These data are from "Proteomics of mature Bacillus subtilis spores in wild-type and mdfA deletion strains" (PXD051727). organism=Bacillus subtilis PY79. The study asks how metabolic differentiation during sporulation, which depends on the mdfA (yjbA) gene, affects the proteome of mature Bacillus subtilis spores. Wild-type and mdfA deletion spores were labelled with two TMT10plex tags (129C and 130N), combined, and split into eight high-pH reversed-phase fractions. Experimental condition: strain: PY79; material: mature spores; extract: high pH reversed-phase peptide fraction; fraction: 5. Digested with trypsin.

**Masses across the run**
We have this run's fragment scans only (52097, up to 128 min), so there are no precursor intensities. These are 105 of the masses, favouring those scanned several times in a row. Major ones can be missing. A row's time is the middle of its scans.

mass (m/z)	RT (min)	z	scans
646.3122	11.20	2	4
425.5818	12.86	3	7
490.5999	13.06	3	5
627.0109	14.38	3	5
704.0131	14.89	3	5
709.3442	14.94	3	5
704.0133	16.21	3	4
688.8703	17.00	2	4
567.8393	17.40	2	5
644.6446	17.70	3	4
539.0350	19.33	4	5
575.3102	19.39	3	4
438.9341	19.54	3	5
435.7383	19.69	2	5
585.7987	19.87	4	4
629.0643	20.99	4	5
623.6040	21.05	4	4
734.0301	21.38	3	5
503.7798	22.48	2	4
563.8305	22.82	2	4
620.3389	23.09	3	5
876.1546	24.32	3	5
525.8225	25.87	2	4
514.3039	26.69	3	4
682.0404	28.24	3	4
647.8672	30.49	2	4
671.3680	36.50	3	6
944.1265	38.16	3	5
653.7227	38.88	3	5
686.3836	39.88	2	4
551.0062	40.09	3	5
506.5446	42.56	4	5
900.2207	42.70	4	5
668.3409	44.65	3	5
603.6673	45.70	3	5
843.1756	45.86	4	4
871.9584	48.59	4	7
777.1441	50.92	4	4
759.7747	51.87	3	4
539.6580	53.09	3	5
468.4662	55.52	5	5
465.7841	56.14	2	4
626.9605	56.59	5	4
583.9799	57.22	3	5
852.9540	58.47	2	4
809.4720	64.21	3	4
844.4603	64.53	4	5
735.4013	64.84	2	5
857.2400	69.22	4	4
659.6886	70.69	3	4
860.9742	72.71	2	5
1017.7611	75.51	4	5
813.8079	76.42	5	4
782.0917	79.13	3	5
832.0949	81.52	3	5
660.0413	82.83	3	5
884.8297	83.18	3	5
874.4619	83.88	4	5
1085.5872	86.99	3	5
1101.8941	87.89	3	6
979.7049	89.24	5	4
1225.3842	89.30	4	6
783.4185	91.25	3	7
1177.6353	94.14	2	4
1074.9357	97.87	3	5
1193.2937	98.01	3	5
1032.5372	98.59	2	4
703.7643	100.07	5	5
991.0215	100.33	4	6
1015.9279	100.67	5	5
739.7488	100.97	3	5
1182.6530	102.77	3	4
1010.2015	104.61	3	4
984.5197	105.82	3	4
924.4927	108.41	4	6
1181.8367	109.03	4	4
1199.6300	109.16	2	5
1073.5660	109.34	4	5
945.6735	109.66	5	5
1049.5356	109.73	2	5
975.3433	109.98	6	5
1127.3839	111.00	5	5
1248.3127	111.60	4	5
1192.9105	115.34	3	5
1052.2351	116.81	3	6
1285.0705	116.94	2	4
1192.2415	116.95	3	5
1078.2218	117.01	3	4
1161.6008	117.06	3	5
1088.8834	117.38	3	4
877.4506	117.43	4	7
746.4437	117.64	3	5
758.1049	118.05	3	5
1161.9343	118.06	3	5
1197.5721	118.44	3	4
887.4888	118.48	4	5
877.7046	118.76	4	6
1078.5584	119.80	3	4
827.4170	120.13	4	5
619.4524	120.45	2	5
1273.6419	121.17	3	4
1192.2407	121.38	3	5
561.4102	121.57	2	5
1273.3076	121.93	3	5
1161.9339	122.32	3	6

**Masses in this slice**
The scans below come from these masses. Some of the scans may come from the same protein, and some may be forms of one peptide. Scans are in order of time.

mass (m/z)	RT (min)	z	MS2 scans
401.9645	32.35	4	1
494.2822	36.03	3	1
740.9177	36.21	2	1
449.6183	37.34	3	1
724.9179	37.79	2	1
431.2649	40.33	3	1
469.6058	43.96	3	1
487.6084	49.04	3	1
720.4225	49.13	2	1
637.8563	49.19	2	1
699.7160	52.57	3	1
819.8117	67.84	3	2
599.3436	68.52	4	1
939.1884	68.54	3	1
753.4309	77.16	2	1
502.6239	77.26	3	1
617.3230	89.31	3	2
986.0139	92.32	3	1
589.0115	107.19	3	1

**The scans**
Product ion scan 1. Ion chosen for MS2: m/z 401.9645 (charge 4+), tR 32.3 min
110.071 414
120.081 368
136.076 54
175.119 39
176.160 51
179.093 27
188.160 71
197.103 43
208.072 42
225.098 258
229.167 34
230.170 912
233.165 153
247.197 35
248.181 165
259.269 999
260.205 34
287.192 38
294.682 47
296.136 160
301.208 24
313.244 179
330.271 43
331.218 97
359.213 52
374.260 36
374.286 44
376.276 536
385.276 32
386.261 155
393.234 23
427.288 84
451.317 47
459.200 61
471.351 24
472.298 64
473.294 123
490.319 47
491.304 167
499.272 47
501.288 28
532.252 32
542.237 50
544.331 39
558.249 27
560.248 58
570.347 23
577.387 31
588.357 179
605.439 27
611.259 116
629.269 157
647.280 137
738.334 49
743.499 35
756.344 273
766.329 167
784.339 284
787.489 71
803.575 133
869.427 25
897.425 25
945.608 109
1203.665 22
Hits: {"SHAYTSHLFANK[TMT6plex]": "99%"}
Interpreted peaks:
imm(H): 110.07
imm(F): 120.08
imm(Y): 136.08
a2: 197.10
b2: 225.10
tag ion: 230.17
b3: 296.14
y1: 376.28
b4: 459.20
y2-NH3: 473.29
y2: 490.32
a5: 532.25
b5-H2O: 542.24
y3-NH3: 544.33
b5: 560.25
b6-H2O: 629.27
b6: 647.28
a7: 756.34
b7-H2O: 766.33
b7: 784.34
a8: 869.43
b8: 897.43

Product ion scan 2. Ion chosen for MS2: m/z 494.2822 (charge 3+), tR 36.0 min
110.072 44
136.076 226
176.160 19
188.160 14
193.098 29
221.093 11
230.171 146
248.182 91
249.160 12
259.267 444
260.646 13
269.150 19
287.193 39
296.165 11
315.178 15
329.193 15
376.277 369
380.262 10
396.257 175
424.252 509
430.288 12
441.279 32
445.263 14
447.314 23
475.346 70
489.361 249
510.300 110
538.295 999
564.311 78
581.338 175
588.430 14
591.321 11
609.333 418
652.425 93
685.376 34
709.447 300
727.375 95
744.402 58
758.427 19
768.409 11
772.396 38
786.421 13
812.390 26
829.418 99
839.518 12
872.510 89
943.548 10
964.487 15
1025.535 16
Hits: {"[TMT6plex]-GHNAYGYLK[TMT6plex]": "99%"}
Interpreted peaks:
imm(H): 110.07
imm(Y): 136.08
YG-CO internal: 193.10
YG internal: 221.09
tag ion: 230.17
b3-H2O++: 260.65
b1: 287.19
b4-H2O++: 296.17
y1: 376.28
a2: 396.26
b2: 424.25
y2: 489.36
a3: 510.30
b3: 538.30
a4: 581.34
b4-H2O: 591.32
b4: 609.33
y3: 652.43
y4: 709.45
a5: 744.40
b5: 772.40
b6-NH3: 812.39
b6: 829.42
y5: 872.51
y6: 943.55

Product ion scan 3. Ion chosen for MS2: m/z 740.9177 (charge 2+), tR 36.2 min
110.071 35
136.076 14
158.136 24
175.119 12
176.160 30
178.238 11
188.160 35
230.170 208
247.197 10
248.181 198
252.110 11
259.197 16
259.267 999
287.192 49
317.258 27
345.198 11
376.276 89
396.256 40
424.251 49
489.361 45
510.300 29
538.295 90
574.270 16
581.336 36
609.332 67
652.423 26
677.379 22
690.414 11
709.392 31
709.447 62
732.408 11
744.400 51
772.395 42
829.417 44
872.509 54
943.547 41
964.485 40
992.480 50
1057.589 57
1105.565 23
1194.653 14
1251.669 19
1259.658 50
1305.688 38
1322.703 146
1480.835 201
Same neutral mass as scan 2, in a different charge state and at about the same time. Recurring here: scan 2's b5, b6, y1, y2, y3, y4, y5 and y6.
Hits: {"[TMT6plex]-GHNAYGYLK[TMT6plex]": "99%"}
Interpreted peaks:
imm(H): 110.07
imm(Y): 136.08
tag ion: 230.17
a1: 259.20
b1: 287.19
y1: 376.28
a2: 396.26
b2: 424.25
y2: 489.36
a3: 510.30
b3: 538.30
a4: 581.34
b4: 609.33
y3: 652.42
y4: 709.45
precursor-NH3++: 732.41
a5: 744.40
b5: 772.40
b6: 829.42
y5: 872.51
y6: 943.55
a7: 964.49
b7: 992.48
y7: 1057.59
b8: 1105.57
y8: 1194.65
precursor: 1480.84

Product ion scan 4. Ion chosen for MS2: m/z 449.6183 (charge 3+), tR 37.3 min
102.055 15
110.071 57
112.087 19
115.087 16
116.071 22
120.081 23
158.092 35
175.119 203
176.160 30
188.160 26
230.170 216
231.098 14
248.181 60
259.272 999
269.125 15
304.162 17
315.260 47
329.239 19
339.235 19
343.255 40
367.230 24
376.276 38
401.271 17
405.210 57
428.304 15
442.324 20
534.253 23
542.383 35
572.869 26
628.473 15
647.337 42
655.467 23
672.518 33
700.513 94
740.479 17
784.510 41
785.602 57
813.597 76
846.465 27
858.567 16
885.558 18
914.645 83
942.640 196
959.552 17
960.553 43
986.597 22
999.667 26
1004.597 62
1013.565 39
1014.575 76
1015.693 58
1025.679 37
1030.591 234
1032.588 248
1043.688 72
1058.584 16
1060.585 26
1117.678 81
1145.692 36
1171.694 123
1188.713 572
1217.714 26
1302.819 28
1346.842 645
Hits: {"[TMT6plex]-LK[TMT6plex]LETER": "99%"}
Interpreted peaks:
imm(E): 102.06
imm(R-NH3): 112.09
y1-NH3: 158.09
y1: 175.12
tag ion: 230.17
y2: 304.16
a1: 315.26
b1: 343.26
y3: 405.21
y4: 534.25
y5: 647.34
a2: 672.52
b2: 700.51
a3: 785.60
b3: 813.60
a4: 914.65
b4: 942.64
y6: 1004.60
a5: 1015.69
b5-H2O: 1025.68
b5: 1043.69
precursor: 1346.84

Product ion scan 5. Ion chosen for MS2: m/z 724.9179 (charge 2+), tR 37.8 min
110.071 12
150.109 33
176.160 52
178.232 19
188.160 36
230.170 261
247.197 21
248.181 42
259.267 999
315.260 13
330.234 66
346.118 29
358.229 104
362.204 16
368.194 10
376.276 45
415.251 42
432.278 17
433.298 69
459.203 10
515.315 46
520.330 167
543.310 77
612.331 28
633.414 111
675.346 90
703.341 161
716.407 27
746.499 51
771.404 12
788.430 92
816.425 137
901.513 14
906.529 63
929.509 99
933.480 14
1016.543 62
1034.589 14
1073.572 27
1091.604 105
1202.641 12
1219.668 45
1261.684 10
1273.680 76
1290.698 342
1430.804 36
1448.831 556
Hits: {"[TMT6plex]-QGQC[Carbamidomethyl]IISGK[TMT6plex]": "99%"}
Interpreted peaks:
tag ion: 230.17
a1: 330.23
GQC[Carbamidomethyl] internal: 346.12
b1: 358.23
y1: 376.28
b2: 415.25
y2: 433.30
GQC[Carbamidomethyl]I internal: 459.20
a3: 515.32
y3: 520.33
b3: 543.31
y4: 633.41
a4: 675.35
b4: 703.34
precursor-NH3++: 716.41
y5: 746.50
a5: 788.43
b5: 816.43
a6: 901.51
y6: 906.53
b6: 929.51
b7: 1016.54
y7: 1034.59
b8: 1073.57
y8: 1091.60
precursor: 1448.83

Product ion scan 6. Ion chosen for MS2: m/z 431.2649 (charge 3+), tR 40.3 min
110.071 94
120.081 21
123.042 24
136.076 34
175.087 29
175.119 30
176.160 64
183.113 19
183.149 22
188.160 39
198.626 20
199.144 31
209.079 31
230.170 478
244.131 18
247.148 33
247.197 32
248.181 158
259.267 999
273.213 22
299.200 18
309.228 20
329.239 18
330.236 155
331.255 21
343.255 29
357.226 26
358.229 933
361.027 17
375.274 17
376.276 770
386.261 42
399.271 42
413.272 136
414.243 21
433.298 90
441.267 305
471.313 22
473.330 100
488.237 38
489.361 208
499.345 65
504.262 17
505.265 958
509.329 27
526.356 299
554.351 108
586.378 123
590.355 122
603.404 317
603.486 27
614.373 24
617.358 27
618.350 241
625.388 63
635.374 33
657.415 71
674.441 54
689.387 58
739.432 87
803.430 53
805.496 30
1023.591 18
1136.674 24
Hits: {"[TMT6plex]-QM[Oxidation]LANIK[TMT6plex]": "99%"}
Interpreted peaks:
tag ion: 230.17
a1: 330.24
b1: 358.23
y1: 376.28
b2-CH4SO: 441.27
b2-NH3: 488.24
y2: 489.36
b2: 505.27
b3-CH4SO: 554.35
y3-NH3: 586.38
a3: 590.36
y3: 603.40
b3: 618.35
b4-CH4SO: 625.39
y4-NH3: 657.42
y4: 674.44
b4: 689.39
b5-CH4SO: 739.43
b5: 803.43

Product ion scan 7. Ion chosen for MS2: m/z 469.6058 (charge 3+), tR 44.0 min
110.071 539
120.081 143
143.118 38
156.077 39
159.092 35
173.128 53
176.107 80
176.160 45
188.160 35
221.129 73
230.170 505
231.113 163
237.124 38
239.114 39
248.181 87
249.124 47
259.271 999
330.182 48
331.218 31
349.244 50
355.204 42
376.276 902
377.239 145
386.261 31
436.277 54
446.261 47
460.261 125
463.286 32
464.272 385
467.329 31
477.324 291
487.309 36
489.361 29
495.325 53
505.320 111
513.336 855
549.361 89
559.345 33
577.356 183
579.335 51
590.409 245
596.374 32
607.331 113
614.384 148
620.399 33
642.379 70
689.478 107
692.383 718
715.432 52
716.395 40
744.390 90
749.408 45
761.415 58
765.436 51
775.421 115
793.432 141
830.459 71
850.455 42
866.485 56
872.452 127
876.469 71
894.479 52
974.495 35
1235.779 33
Hits: {"[TMT6plex]-FSIDTTHK[TMT6plex]": "99%"}
Interpreted peaks:
imm(H): 110.07
imm(F): 120.08
tag ion: 230.17
TH internal: 239.11
a1: 349.24
y1: 376.28
b1: 377.24
a2: 436.28
b2-H2O: 446.26
b2: 464.27
y2-H2O: 495.33
y2: 513.34
a3: 549.36
b3-H2O: 559.35
b3: 577.36
y3-H2O: 596.37
y3: 614.38
b4: 692.38
y4: 715.43
a5: 765.44
b5-H2O: 775.42
b5: 793.43
y5: 830.46
a6: 866.49
b6-H2O: 876.47
b6: 894.48

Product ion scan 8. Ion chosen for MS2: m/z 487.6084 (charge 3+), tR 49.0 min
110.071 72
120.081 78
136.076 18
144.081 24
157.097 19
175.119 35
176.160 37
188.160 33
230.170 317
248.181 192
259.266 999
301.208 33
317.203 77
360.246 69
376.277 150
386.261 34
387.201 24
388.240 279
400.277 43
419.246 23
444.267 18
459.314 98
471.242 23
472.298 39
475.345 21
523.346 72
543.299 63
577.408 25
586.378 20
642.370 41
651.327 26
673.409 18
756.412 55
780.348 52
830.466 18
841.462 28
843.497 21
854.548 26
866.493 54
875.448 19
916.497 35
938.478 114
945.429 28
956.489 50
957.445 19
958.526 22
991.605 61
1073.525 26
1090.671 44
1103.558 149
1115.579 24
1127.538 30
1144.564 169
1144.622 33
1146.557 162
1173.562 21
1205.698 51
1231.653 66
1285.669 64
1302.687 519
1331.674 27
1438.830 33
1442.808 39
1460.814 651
Hits: {"[TMT6plex]-SAVVSAGDFK[TMT6plex] with a sodium ion in place of a proton (+21.982 Da); the site is not settled": "90%"}
Interpreted peaks:
imm(F): 120.08
tag ion: 230.17
b1: 317.20
a2: 360.25
y1: 376.28
b2: 388.24
a3: 459.31
y2: 523.35
b4: 586.38
b5: 673.41
y6: 875.45
b8: 938.48
y9: 1144.62
precursor: 1460.81

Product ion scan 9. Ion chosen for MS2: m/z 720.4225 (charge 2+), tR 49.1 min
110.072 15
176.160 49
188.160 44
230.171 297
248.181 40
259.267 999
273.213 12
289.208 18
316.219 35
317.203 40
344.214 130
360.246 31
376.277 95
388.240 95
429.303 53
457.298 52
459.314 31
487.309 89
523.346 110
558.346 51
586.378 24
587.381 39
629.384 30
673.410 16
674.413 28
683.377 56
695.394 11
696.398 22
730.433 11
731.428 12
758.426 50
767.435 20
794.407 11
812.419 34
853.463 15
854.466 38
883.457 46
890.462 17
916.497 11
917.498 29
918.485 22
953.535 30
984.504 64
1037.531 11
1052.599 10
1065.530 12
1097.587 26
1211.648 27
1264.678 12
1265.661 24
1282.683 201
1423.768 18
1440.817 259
Hits: {"[TMT6plex]-SAVVSAGDFK[TMT6plex] isolated at M+1": "99%"}
Interpreted peaks:
tag ion: 230.17
a1: 289.21
b1: 317.20
a2: 360.25
y1: 376.28
b2: 388.24
a3: 459.31
b3: 487.31
y2: 523.35
b4: 586.38
b4 isotope: 587.38
b5: 673.41
b5 isotope: 674.41
y4: 695.39
y4 isotope: 696.40
y6: 853.46
y6 isotope: 854.47
b8: 916.50
b8 isotope: 917.50

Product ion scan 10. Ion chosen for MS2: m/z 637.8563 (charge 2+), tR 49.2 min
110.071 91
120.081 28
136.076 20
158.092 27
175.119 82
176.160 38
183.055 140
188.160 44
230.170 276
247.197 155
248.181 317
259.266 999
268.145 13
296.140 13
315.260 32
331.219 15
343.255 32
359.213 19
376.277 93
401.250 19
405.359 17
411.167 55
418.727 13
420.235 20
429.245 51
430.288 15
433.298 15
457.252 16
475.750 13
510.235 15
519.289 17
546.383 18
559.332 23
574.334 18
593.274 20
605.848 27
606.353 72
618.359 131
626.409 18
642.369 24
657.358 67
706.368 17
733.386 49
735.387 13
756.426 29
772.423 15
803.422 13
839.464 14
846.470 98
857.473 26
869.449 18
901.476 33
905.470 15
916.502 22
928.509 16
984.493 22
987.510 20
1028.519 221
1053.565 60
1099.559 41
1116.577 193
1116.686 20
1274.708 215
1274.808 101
Hits: {"[TMT6plex]-EIGWGSQIR": "90%"}
Interpreted peaks:
y1-NH3: 158.09
y1: 175.12
tag ion: 230.17
a1: 331.22
b1: 359.21
b5: 772.42
y7: 803.42
y8: 916.50
b7: 987.51
precursor: 1274.71

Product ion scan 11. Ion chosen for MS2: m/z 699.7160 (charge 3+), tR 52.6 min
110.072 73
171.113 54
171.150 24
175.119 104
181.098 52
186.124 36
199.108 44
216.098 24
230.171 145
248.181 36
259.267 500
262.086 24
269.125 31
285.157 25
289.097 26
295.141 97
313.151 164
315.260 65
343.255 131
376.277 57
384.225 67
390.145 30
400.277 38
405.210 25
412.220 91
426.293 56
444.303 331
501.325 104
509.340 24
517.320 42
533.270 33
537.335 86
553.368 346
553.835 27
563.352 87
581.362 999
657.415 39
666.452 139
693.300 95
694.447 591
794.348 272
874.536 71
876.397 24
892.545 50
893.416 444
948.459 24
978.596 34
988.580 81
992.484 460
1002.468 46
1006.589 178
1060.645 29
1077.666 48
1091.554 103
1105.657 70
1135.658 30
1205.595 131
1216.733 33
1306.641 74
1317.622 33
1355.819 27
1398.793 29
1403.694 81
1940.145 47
Hits: {"[TMT6plex]-ITHLPTNVVVTC[Carbamidomethyl]QTER": "99%"}
Interpreted peaks:
imm(H): 110.07
PT-CO internal: 171.11
y1: 175.12
PT-H2O internal: 181.10
PT internal: 199.11
TN internal: 216.10
tag ion: 230.17
TC[Carbamidomethyl] internal: 262.09
C[Carbamidomethyl]Q internal: 289.10
PTN-H2O internal: 295.14
PTN internal: 313.15
a1: 315.26
b1: 343.26
TC[Carbamidomethyl]Q internal: 390.15
y3: 405.21
PTNV internal: 412.22
b2-H2O: 426.29
b2: 444.30
y4: 533.27
a3: 553.37
b3-H2O: 563.35
b3: 581.36
a4: 666.45
y5: 693.30
b4: 694.45
y6: 794.35
b6-H2O: 874.54
y7-NH3: 876.40
b6: 892.55
y7: 893.42
a7: 978.60
b7-H2O: 988.58
y8: 992.48
b7: 1006.59
a8: 1077.67
y9: 1091.55
b8: 1105.66
y10: 1205.60
y11: 1306.64
y12: 1403.69

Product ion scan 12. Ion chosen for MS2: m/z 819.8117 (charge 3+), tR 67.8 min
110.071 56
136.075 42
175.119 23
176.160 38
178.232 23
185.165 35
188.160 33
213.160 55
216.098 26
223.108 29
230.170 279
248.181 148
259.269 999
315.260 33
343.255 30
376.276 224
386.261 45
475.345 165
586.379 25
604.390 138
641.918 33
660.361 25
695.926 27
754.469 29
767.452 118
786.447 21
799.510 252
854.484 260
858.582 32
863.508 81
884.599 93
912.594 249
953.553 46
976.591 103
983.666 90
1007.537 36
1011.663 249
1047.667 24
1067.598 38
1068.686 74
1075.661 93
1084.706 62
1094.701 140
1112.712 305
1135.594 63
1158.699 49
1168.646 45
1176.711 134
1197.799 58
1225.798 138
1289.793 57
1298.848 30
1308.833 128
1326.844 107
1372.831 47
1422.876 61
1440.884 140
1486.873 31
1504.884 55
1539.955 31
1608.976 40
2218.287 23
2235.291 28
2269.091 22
Hits: {"[TMT6plex]-M[Oxidation]K[TMT6plex]EIVTLTNVSYEVK[TMT6plex]": "99%"}
Interpreted peaks:
imm(Y): 136.08
tag ion: 230.17
y1: 376.28
y2: 475.35
y3-H2O: 586.38
y3: 604.39
b8++: 695.93
y4: 767.45
b3-CH4SO: 799.51
y5: 854.48
b3: 863.51
b4-CH4SO: 912.59
y6: 953.55
b4: 976.59
b5-CH4SO: 1011.66
a5: 1047.67
y7: 1067.60
b5: 1075.66
b6-CH4SO: 1112.71
b6-H2O: 1158.70
y8: 1168.65
b6: 1176.71
b7-CH4SO: 1225.80
b7: 1289.79
b8-CH4SO: 1326.84
b8-H2O: 1372.83
b9-CH4SO: 1440.88
b9-H2O: 1486.87
b9: 1504.88
b10-CH4SO: 1539.96

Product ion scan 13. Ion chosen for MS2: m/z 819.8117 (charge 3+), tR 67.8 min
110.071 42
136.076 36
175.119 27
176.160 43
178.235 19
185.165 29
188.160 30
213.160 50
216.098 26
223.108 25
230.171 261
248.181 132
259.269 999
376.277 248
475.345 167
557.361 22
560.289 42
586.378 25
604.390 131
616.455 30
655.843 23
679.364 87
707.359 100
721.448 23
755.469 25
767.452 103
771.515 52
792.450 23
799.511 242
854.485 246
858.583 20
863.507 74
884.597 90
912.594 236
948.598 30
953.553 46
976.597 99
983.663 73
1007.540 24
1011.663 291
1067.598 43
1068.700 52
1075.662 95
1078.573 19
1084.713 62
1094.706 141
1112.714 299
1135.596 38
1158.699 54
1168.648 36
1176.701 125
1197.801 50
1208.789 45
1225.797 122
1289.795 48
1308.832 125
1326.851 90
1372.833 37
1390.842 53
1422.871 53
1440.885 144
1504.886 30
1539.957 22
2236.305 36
Same precursor as scan 12 and at about the same time. The peaks in common include that scan's y1, y2, y3, y4, y5, y6, y7 and y8.
Hits: {"[TMT6plex]-M[Oxidation]K[TMT6plex]EIVTLTNVSYEVK[TMT6plex]": "99%"}
Interpreted peaks:
imm(Y): 136.08
tag ion: 230.17
y1: 376.28
y2: 475.35
y3-H2O: 586.38
y3: 604.39
y4: 767.45
b3-CH4SO: 799.51
y5: 854.49
b3: 863.51
b4-CH4SO: 912.59
a4: 948.60
y6: 953.55
b4: 976.60
b5-CH4SO: 1011.66
y7: 1067.60
b5: 1075.66
b6-CH4SO: 1112.71
b6-H2O: 1158.70
y8: 1168.65
b6: 1176.70
b7-CH4SO: 1225.80
b7: 1289.80
b8-CH4SO: 1326.85
b8-H2O: 1372.83
b8: 1390.84
b9-CH4SO: 1440.89
b9: 1504.89
b10-CH4SO: 1539.96

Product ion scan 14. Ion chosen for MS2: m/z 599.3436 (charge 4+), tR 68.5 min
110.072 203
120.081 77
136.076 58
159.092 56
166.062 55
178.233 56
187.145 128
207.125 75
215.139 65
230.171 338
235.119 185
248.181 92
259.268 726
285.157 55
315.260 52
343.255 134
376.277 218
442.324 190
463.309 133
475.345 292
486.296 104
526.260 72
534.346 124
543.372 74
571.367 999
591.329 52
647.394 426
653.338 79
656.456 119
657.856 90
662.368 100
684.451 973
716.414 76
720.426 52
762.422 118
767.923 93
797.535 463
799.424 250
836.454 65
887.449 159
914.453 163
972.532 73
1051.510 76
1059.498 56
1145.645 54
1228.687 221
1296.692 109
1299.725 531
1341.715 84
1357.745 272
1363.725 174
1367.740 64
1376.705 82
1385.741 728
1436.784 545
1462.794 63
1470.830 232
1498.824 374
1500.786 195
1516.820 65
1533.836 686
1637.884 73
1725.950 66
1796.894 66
Hits: {"[TMT6plex]-LVELLPHAM[Oxidation]NLRN[Deamidated]GDVK[TMT6plex]": "98%"}
Interpreted peaks:
imm(H): 110.07
tag ion: 230.17
a1: 315.26
b1: 343.26
y1: 376.28
b2: 442.32
y2: 475.35
a3: 543.37
b3: 571.37
y4: 647.39
a4: 656.46
b4: 684.45
y5: 762.42
b5: 797.54
y12++: 799.42
y8: 1145.65
y9-CH4SO: 1228.69
y10-CH4SO: 1299.73
y10: 1363.73
y11-CH4SO: 1436.78
y11: 1500.79
y12-CH4SO: 1533.84

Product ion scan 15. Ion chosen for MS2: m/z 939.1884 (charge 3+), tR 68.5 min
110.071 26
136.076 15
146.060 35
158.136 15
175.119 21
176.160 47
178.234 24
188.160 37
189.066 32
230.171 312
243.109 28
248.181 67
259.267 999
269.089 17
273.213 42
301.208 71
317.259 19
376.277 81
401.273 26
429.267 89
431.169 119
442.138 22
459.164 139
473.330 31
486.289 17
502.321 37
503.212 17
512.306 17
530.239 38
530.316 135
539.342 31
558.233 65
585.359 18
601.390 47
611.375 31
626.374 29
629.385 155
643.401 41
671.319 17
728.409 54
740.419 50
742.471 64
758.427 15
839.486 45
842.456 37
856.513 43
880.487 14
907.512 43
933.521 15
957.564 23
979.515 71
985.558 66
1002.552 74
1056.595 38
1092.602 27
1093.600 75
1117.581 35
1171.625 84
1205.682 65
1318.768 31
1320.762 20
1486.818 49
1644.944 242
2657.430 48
Hits: {"[TMT6plex]-AQTVINEAN[Deamidated]GLK[TMT6plex]DYVNSYK[TMT6plex]": "99%"}
Interpreted peaks:
imm(Y): 136.08
tag ion: 230.17
a1: 273.21
b1: 301.21
y1: 376.28
a2: 401.27
b2: 429.27
a3: 502.32
b3-H2O: 512.31
b3: 530.32
y2: 539.34
a4: 601.39
b4-H2O: 611.38
y3: 626.37
b4: 629.39
N[Deamidated]GLK[TMT6plex] internal: 643.40
y4: 740.42
b5: 742.47
y5: 839.49
b6: 856.51
y11++: 880.49
b13++: 907.51
precursor-NH3+++: 933.52
a7: 957.56
b7: 985.56
y6: 1002.55
b8: 1056.60
y7: 1117.58
b9: 1171.63
y10: 1644.94

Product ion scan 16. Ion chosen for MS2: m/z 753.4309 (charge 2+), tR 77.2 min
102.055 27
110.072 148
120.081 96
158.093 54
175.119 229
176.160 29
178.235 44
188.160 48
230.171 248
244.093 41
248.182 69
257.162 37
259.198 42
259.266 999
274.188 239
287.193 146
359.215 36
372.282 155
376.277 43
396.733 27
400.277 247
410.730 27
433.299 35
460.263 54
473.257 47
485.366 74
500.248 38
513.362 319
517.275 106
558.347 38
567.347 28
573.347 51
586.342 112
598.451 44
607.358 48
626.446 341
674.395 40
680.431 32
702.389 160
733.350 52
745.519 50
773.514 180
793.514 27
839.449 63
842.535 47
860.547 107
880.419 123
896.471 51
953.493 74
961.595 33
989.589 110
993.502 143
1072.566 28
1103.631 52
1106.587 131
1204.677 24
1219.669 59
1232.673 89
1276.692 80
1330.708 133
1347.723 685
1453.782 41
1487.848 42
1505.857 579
Hits: {"[TMT6plex]-GLLLFSENEVR": "99%"}
Interpreted peaks:
imm(E): 102.06
imm(F): 120.08
y1-NH3: 158.09
y1: 175.12
tag ion: 230.17
EN internal: 244.09
y2-NH3: 257.16
a1: 259.20
y2: 274.19
b1: 287.19
a2: 372.28
b2: 400.28
a3: 485.37
y4-NH3: 500.25
b3: 513.36
y4: 517.28
a4: 598.45
b4: 626.45
y6: 733.35
a5: 745.52
b5: 773.51
b6-H2O: 842.54
b6: 860.55
y7: 880.42
a7: 961.60
b7: 989.59
y8: 993.50
b8: 1103.63
y9: 1106.59
a9: 1204.68
y10: 1219.67
b9: 1232.67
precursor: 1505.86
Another precursor seems to contribute: [TMT6plex]-ETLEHGGFC[Carbamidomethyl]FQDFTLAR, charge 3, m/z 753.03; its peaks: b2 460.26, b3 573.35, y5 607.36, b4 702.39, b5 839.45, b6 896.47, b7 953.49

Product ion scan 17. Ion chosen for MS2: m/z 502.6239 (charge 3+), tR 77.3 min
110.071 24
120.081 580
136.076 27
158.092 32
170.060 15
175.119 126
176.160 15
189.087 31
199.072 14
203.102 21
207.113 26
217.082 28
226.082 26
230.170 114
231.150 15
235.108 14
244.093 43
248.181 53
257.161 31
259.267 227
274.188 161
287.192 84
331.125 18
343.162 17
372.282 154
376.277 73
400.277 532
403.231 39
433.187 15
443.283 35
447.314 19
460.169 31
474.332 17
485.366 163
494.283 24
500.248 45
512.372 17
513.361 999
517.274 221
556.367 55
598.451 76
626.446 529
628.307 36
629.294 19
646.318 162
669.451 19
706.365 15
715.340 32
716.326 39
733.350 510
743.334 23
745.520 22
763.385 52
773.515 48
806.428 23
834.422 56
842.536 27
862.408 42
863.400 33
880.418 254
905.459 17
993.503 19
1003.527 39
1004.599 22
Same neutral mass as scan 16, at another charge and at about the same time. The peaks in common include scan 16's b4, b5, y1, y2, y4, y6, y7 and y8.
Hits: {"[TMT6plex]-GLLLFSENEVR": "99%"}
Interpreted peaks:
imm(F): 120.08
y1-NH3: 158.09
y1: 175.12
SE-CO internal: 189.09
SE-H2O internal: 199.07
FS-CO internal: 207.11
SE internal: 217.08
EN-H2O internal: 226.08
tag ion: 230.17
FS internal: 235.11
EN internal: 244.09
y2-NH3: 257.16
y2: 274.19
b1: 287.19
SEN internal: 331.13
NEV internal: 343.16
a2: 372.28
b2: 400.28
y3: 403.23
SENE internal: 460.17
a3: 485.37
y4-NH3: 500.25
b3: 513.36
y4: 517.27
a4: 598.45
b4: 626.45
y5-H2O: 628.31
y5-NH3: 629.29
y5: 646.32
y6-H2O: 715.34
y6-NH3: 716.33
y6: 733.35
a5: 745.52
b5: 773.52
b6-H2O: 842.54
y7-H2O: 862.41
y7-NH3: 863.40
y7: 880.42
y8: 993.50

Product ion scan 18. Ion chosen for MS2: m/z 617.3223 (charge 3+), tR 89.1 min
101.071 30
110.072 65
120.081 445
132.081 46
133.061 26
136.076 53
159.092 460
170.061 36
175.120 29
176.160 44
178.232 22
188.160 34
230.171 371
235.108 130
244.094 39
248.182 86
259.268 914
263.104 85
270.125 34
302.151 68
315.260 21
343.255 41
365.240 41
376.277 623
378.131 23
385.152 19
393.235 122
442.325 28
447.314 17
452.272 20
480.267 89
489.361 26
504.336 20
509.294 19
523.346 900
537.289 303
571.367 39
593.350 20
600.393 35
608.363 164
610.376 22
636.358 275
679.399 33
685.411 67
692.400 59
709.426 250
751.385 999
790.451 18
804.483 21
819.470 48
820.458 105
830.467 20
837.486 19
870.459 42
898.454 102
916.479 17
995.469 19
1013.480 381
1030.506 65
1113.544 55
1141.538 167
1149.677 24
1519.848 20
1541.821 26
Hits: {"[TMT6plex]-YSGVDFDQWFK[TMT6plex]": "99%"}
Interpreted peaks:
imm(Q): 101.07
imm(F): 120.08
imm(Y): 136.08
imm(W): 159.09
tag ion: 230.17
DF-CO internal: 235.11
DQ internal: 244.09
DF internal: 263.10
a1: 365.24
y1: 376.28
DFD internal: 378.13
b1: 393.24
a2: 452.27
b2: 480.27
a3: 509.29
y2: 523.35
b3: 537.29
a4: 608.36
b4: 636.36
y3-NH3: 692.40
y3: 709.43
b5: 751.39
y4-H2O: 819.47
y4-NH3: 820.46
y4: 837.49
a6: 870.46
b6: 898.45
b7-H2O: 995.47
b7: 1013.48
a8: 1113.54
b8: 1141.54

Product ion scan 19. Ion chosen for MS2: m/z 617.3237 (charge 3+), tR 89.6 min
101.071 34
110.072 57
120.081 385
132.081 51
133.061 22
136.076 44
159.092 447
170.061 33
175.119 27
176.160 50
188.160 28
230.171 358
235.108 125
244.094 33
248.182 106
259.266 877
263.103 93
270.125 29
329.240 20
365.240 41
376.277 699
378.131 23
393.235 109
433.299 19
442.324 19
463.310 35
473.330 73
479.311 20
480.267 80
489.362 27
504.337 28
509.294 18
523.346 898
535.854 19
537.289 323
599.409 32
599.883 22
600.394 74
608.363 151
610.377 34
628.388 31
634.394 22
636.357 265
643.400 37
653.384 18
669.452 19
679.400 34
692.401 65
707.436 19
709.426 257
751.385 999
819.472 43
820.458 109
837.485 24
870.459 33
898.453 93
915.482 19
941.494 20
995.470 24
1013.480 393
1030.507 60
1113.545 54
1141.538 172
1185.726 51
Same precursor as scan 18. Shared peaks include scan 18's b5, b6, b7, b8, y1, y2, y3 and y4.
Hits: {"[TMT6plex]-YSGVDFDQWFK[TMT6plex]": "99%"}
Interpreted peaks:
imm(Q): 101.07
imm(F): 120.08
imm(Y): 136.08
imm(W): 159.09
tag ion: 230.17
DF-CO internal: 235.11
DQ internal: 244.09
DF internal: 263.10
a1: 365.24
y1: 376.28
DFD internal: 378.13
b1: 393.24
b2: 480.27
a3: 509.29
y2: 523.35
b3: 537.29
a4: 608.36
b4: 636.36
y3-NH3: 692.40
y3: 709.43
b5: 751.39
y4-H2O: 819.47
y4-NH3: 820.46
y4: 837.49
a6: 870.46
b6: 898.45
b7-H2O: 995.47
b7: 1013.48
a8: 1113.55
b8: 1141.54

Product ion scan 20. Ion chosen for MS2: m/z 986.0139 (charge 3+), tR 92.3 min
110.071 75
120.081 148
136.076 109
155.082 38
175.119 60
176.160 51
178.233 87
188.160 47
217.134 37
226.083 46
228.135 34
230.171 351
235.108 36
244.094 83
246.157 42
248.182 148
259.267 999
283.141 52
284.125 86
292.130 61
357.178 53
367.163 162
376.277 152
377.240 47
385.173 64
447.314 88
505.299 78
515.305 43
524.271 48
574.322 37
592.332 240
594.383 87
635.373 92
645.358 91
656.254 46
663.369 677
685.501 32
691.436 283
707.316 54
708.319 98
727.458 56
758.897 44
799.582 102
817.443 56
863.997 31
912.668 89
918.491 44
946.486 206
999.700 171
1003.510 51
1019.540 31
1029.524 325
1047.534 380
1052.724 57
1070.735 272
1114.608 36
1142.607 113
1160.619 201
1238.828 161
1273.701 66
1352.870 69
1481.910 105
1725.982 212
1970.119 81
Hits: no confident match

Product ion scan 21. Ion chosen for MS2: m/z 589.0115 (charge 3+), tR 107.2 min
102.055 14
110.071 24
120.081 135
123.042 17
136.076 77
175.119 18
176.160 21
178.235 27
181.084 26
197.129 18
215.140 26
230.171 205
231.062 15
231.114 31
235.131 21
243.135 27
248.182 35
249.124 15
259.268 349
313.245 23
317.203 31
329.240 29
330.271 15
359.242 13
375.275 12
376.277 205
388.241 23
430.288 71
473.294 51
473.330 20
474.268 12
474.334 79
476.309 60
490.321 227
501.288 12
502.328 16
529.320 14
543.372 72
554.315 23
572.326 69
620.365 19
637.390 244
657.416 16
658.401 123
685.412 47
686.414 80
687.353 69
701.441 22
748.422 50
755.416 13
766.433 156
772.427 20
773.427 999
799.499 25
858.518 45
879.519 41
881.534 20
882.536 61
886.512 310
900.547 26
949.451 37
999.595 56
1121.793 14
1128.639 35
Hits: {"[TMT6plex]-SLLN[Deamidated]DILEFNK[TMT6plex]": "99%"}
Interpreted peaks:
imm(E): 102.06
imm(F): 120.08
LE-CO internal: 215.14
tag ion: 230.17
N[Deamidated]D internal: 231.06
LE internal: 243.14
b1: 317.20
y1: 376.28
b2: 430.29
y2-NH3: 473.29
y2: 490.32
b3: 543.37
y7++: 554.32
y3-NH3: 620.37
y3: 637.39
b4: 658.40
y4-H2O: 748.42
b5-H2O: 755.42
y4: 766.43
b5: 773.43
a6: 858.52
y5: 879.52
b6: 886.51
b7: 999.60
b8: 1128.64

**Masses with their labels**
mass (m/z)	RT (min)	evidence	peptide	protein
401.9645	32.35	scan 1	SHAYTSHLFANK[TMT6plex]	rpmI
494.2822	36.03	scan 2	[TMT6plex]-GHNAYGYLK[TMT6plex]	prfB
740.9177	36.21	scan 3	[TMT6plex]-GHNAYGYLK[TMT6plex]	prfB
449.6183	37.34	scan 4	[TMT6plex]-LK[TMT6plex]LETER	vmlR
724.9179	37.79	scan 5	[TMT6plex]-QGQC[Carbamidomethyl]IISGK[TMT6plex]	yqfC
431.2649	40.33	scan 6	[TMT6plex]-QM[Oxidation]LANIK[TMT6plex]	rpmI
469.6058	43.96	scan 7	[TMT6plex]-FSIDTTHK[TMT6plex]	vmlR
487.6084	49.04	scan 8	[TMT6plex]-SAVVSAGDFK[TMT6plex] + a sodium ion in place of a proton (+21.982 Da) (site open)	rpmI
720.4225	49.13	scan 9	[TMT6plex]-SAVVSAGDFK[TMT6plex] isolated at M+1	rpmI
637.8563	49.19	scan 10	[TMT6plex]-EIGWGSQIR	prfB
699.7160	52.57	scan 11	[TMT6plex]-ITHLPTNVVVTC[Carbamidomethyl]QTER	prfB
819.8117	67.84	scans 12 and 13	[TMT6plex]-M[Oxidation]K[TMT6plex]EIVTLTNVSYEVK[TMT6plex]	vmlR
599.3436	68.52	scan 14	[TMT6plex]-LVELLPHAM[Oxidation]NLRN[Deamidated]GDVK[TMT6plex]	ytiB
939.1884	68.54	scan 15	[TMT6plex]-AQTVINEAN[Deamidated]GLK[TMT6plex]DYVNSYK[TMT6plex]	prfB
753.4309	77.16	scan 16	[TMT6plex]-GLLLFSENEVR	yqfC
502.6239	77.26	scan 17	[TMT6plex]-GLLLFSENEVR	yqfC
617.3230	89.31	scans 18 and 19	[TMT6plex]-YSGVDFDQWFK[TMT6plex]	ytiB
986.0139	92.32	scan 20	unassigned	-
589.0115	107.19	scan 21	[TMT6plex]-SLLN[Deamidated]DILEFNK[TMT6plex]	ytiB

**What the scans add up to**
- Scans 1, 6, 8 and 9: 3 peptides of Large ribosomal subunit protein bL35 (rpmI, P55874). These scans cover residues 25-36, 47-56 and 60-66 of its 66 residues.
- Scans 2, 3, 10, 11 and 15: 4 peptides of Peptide chain release factor 2 (prfB, P28367). These scans cover residues 52-70, 184-192, 262-277 and 315-323 of its 366 residues.
- Scans 4, 7, 12 and 13: 3 peptides of Ribosome protection protein VmlR (vmlR, P39115). These scans cover residues 1-15, 279-286 and 500-506 of its 547 residues.
- Scans 5, 16 and 17: 2 peptides of Uncharacterized protein YqfC (yqfC, P54468). These scans cover residues 44-54 and 59-67 of its 93 residues.
- Scans 14, 18, 19 and 21: 3 peptides of Putative carbonic anhydrase YtiB (ytiB, O34872). These scans cover residues 2-12, 43-59 and 128-138 of its 187 residues.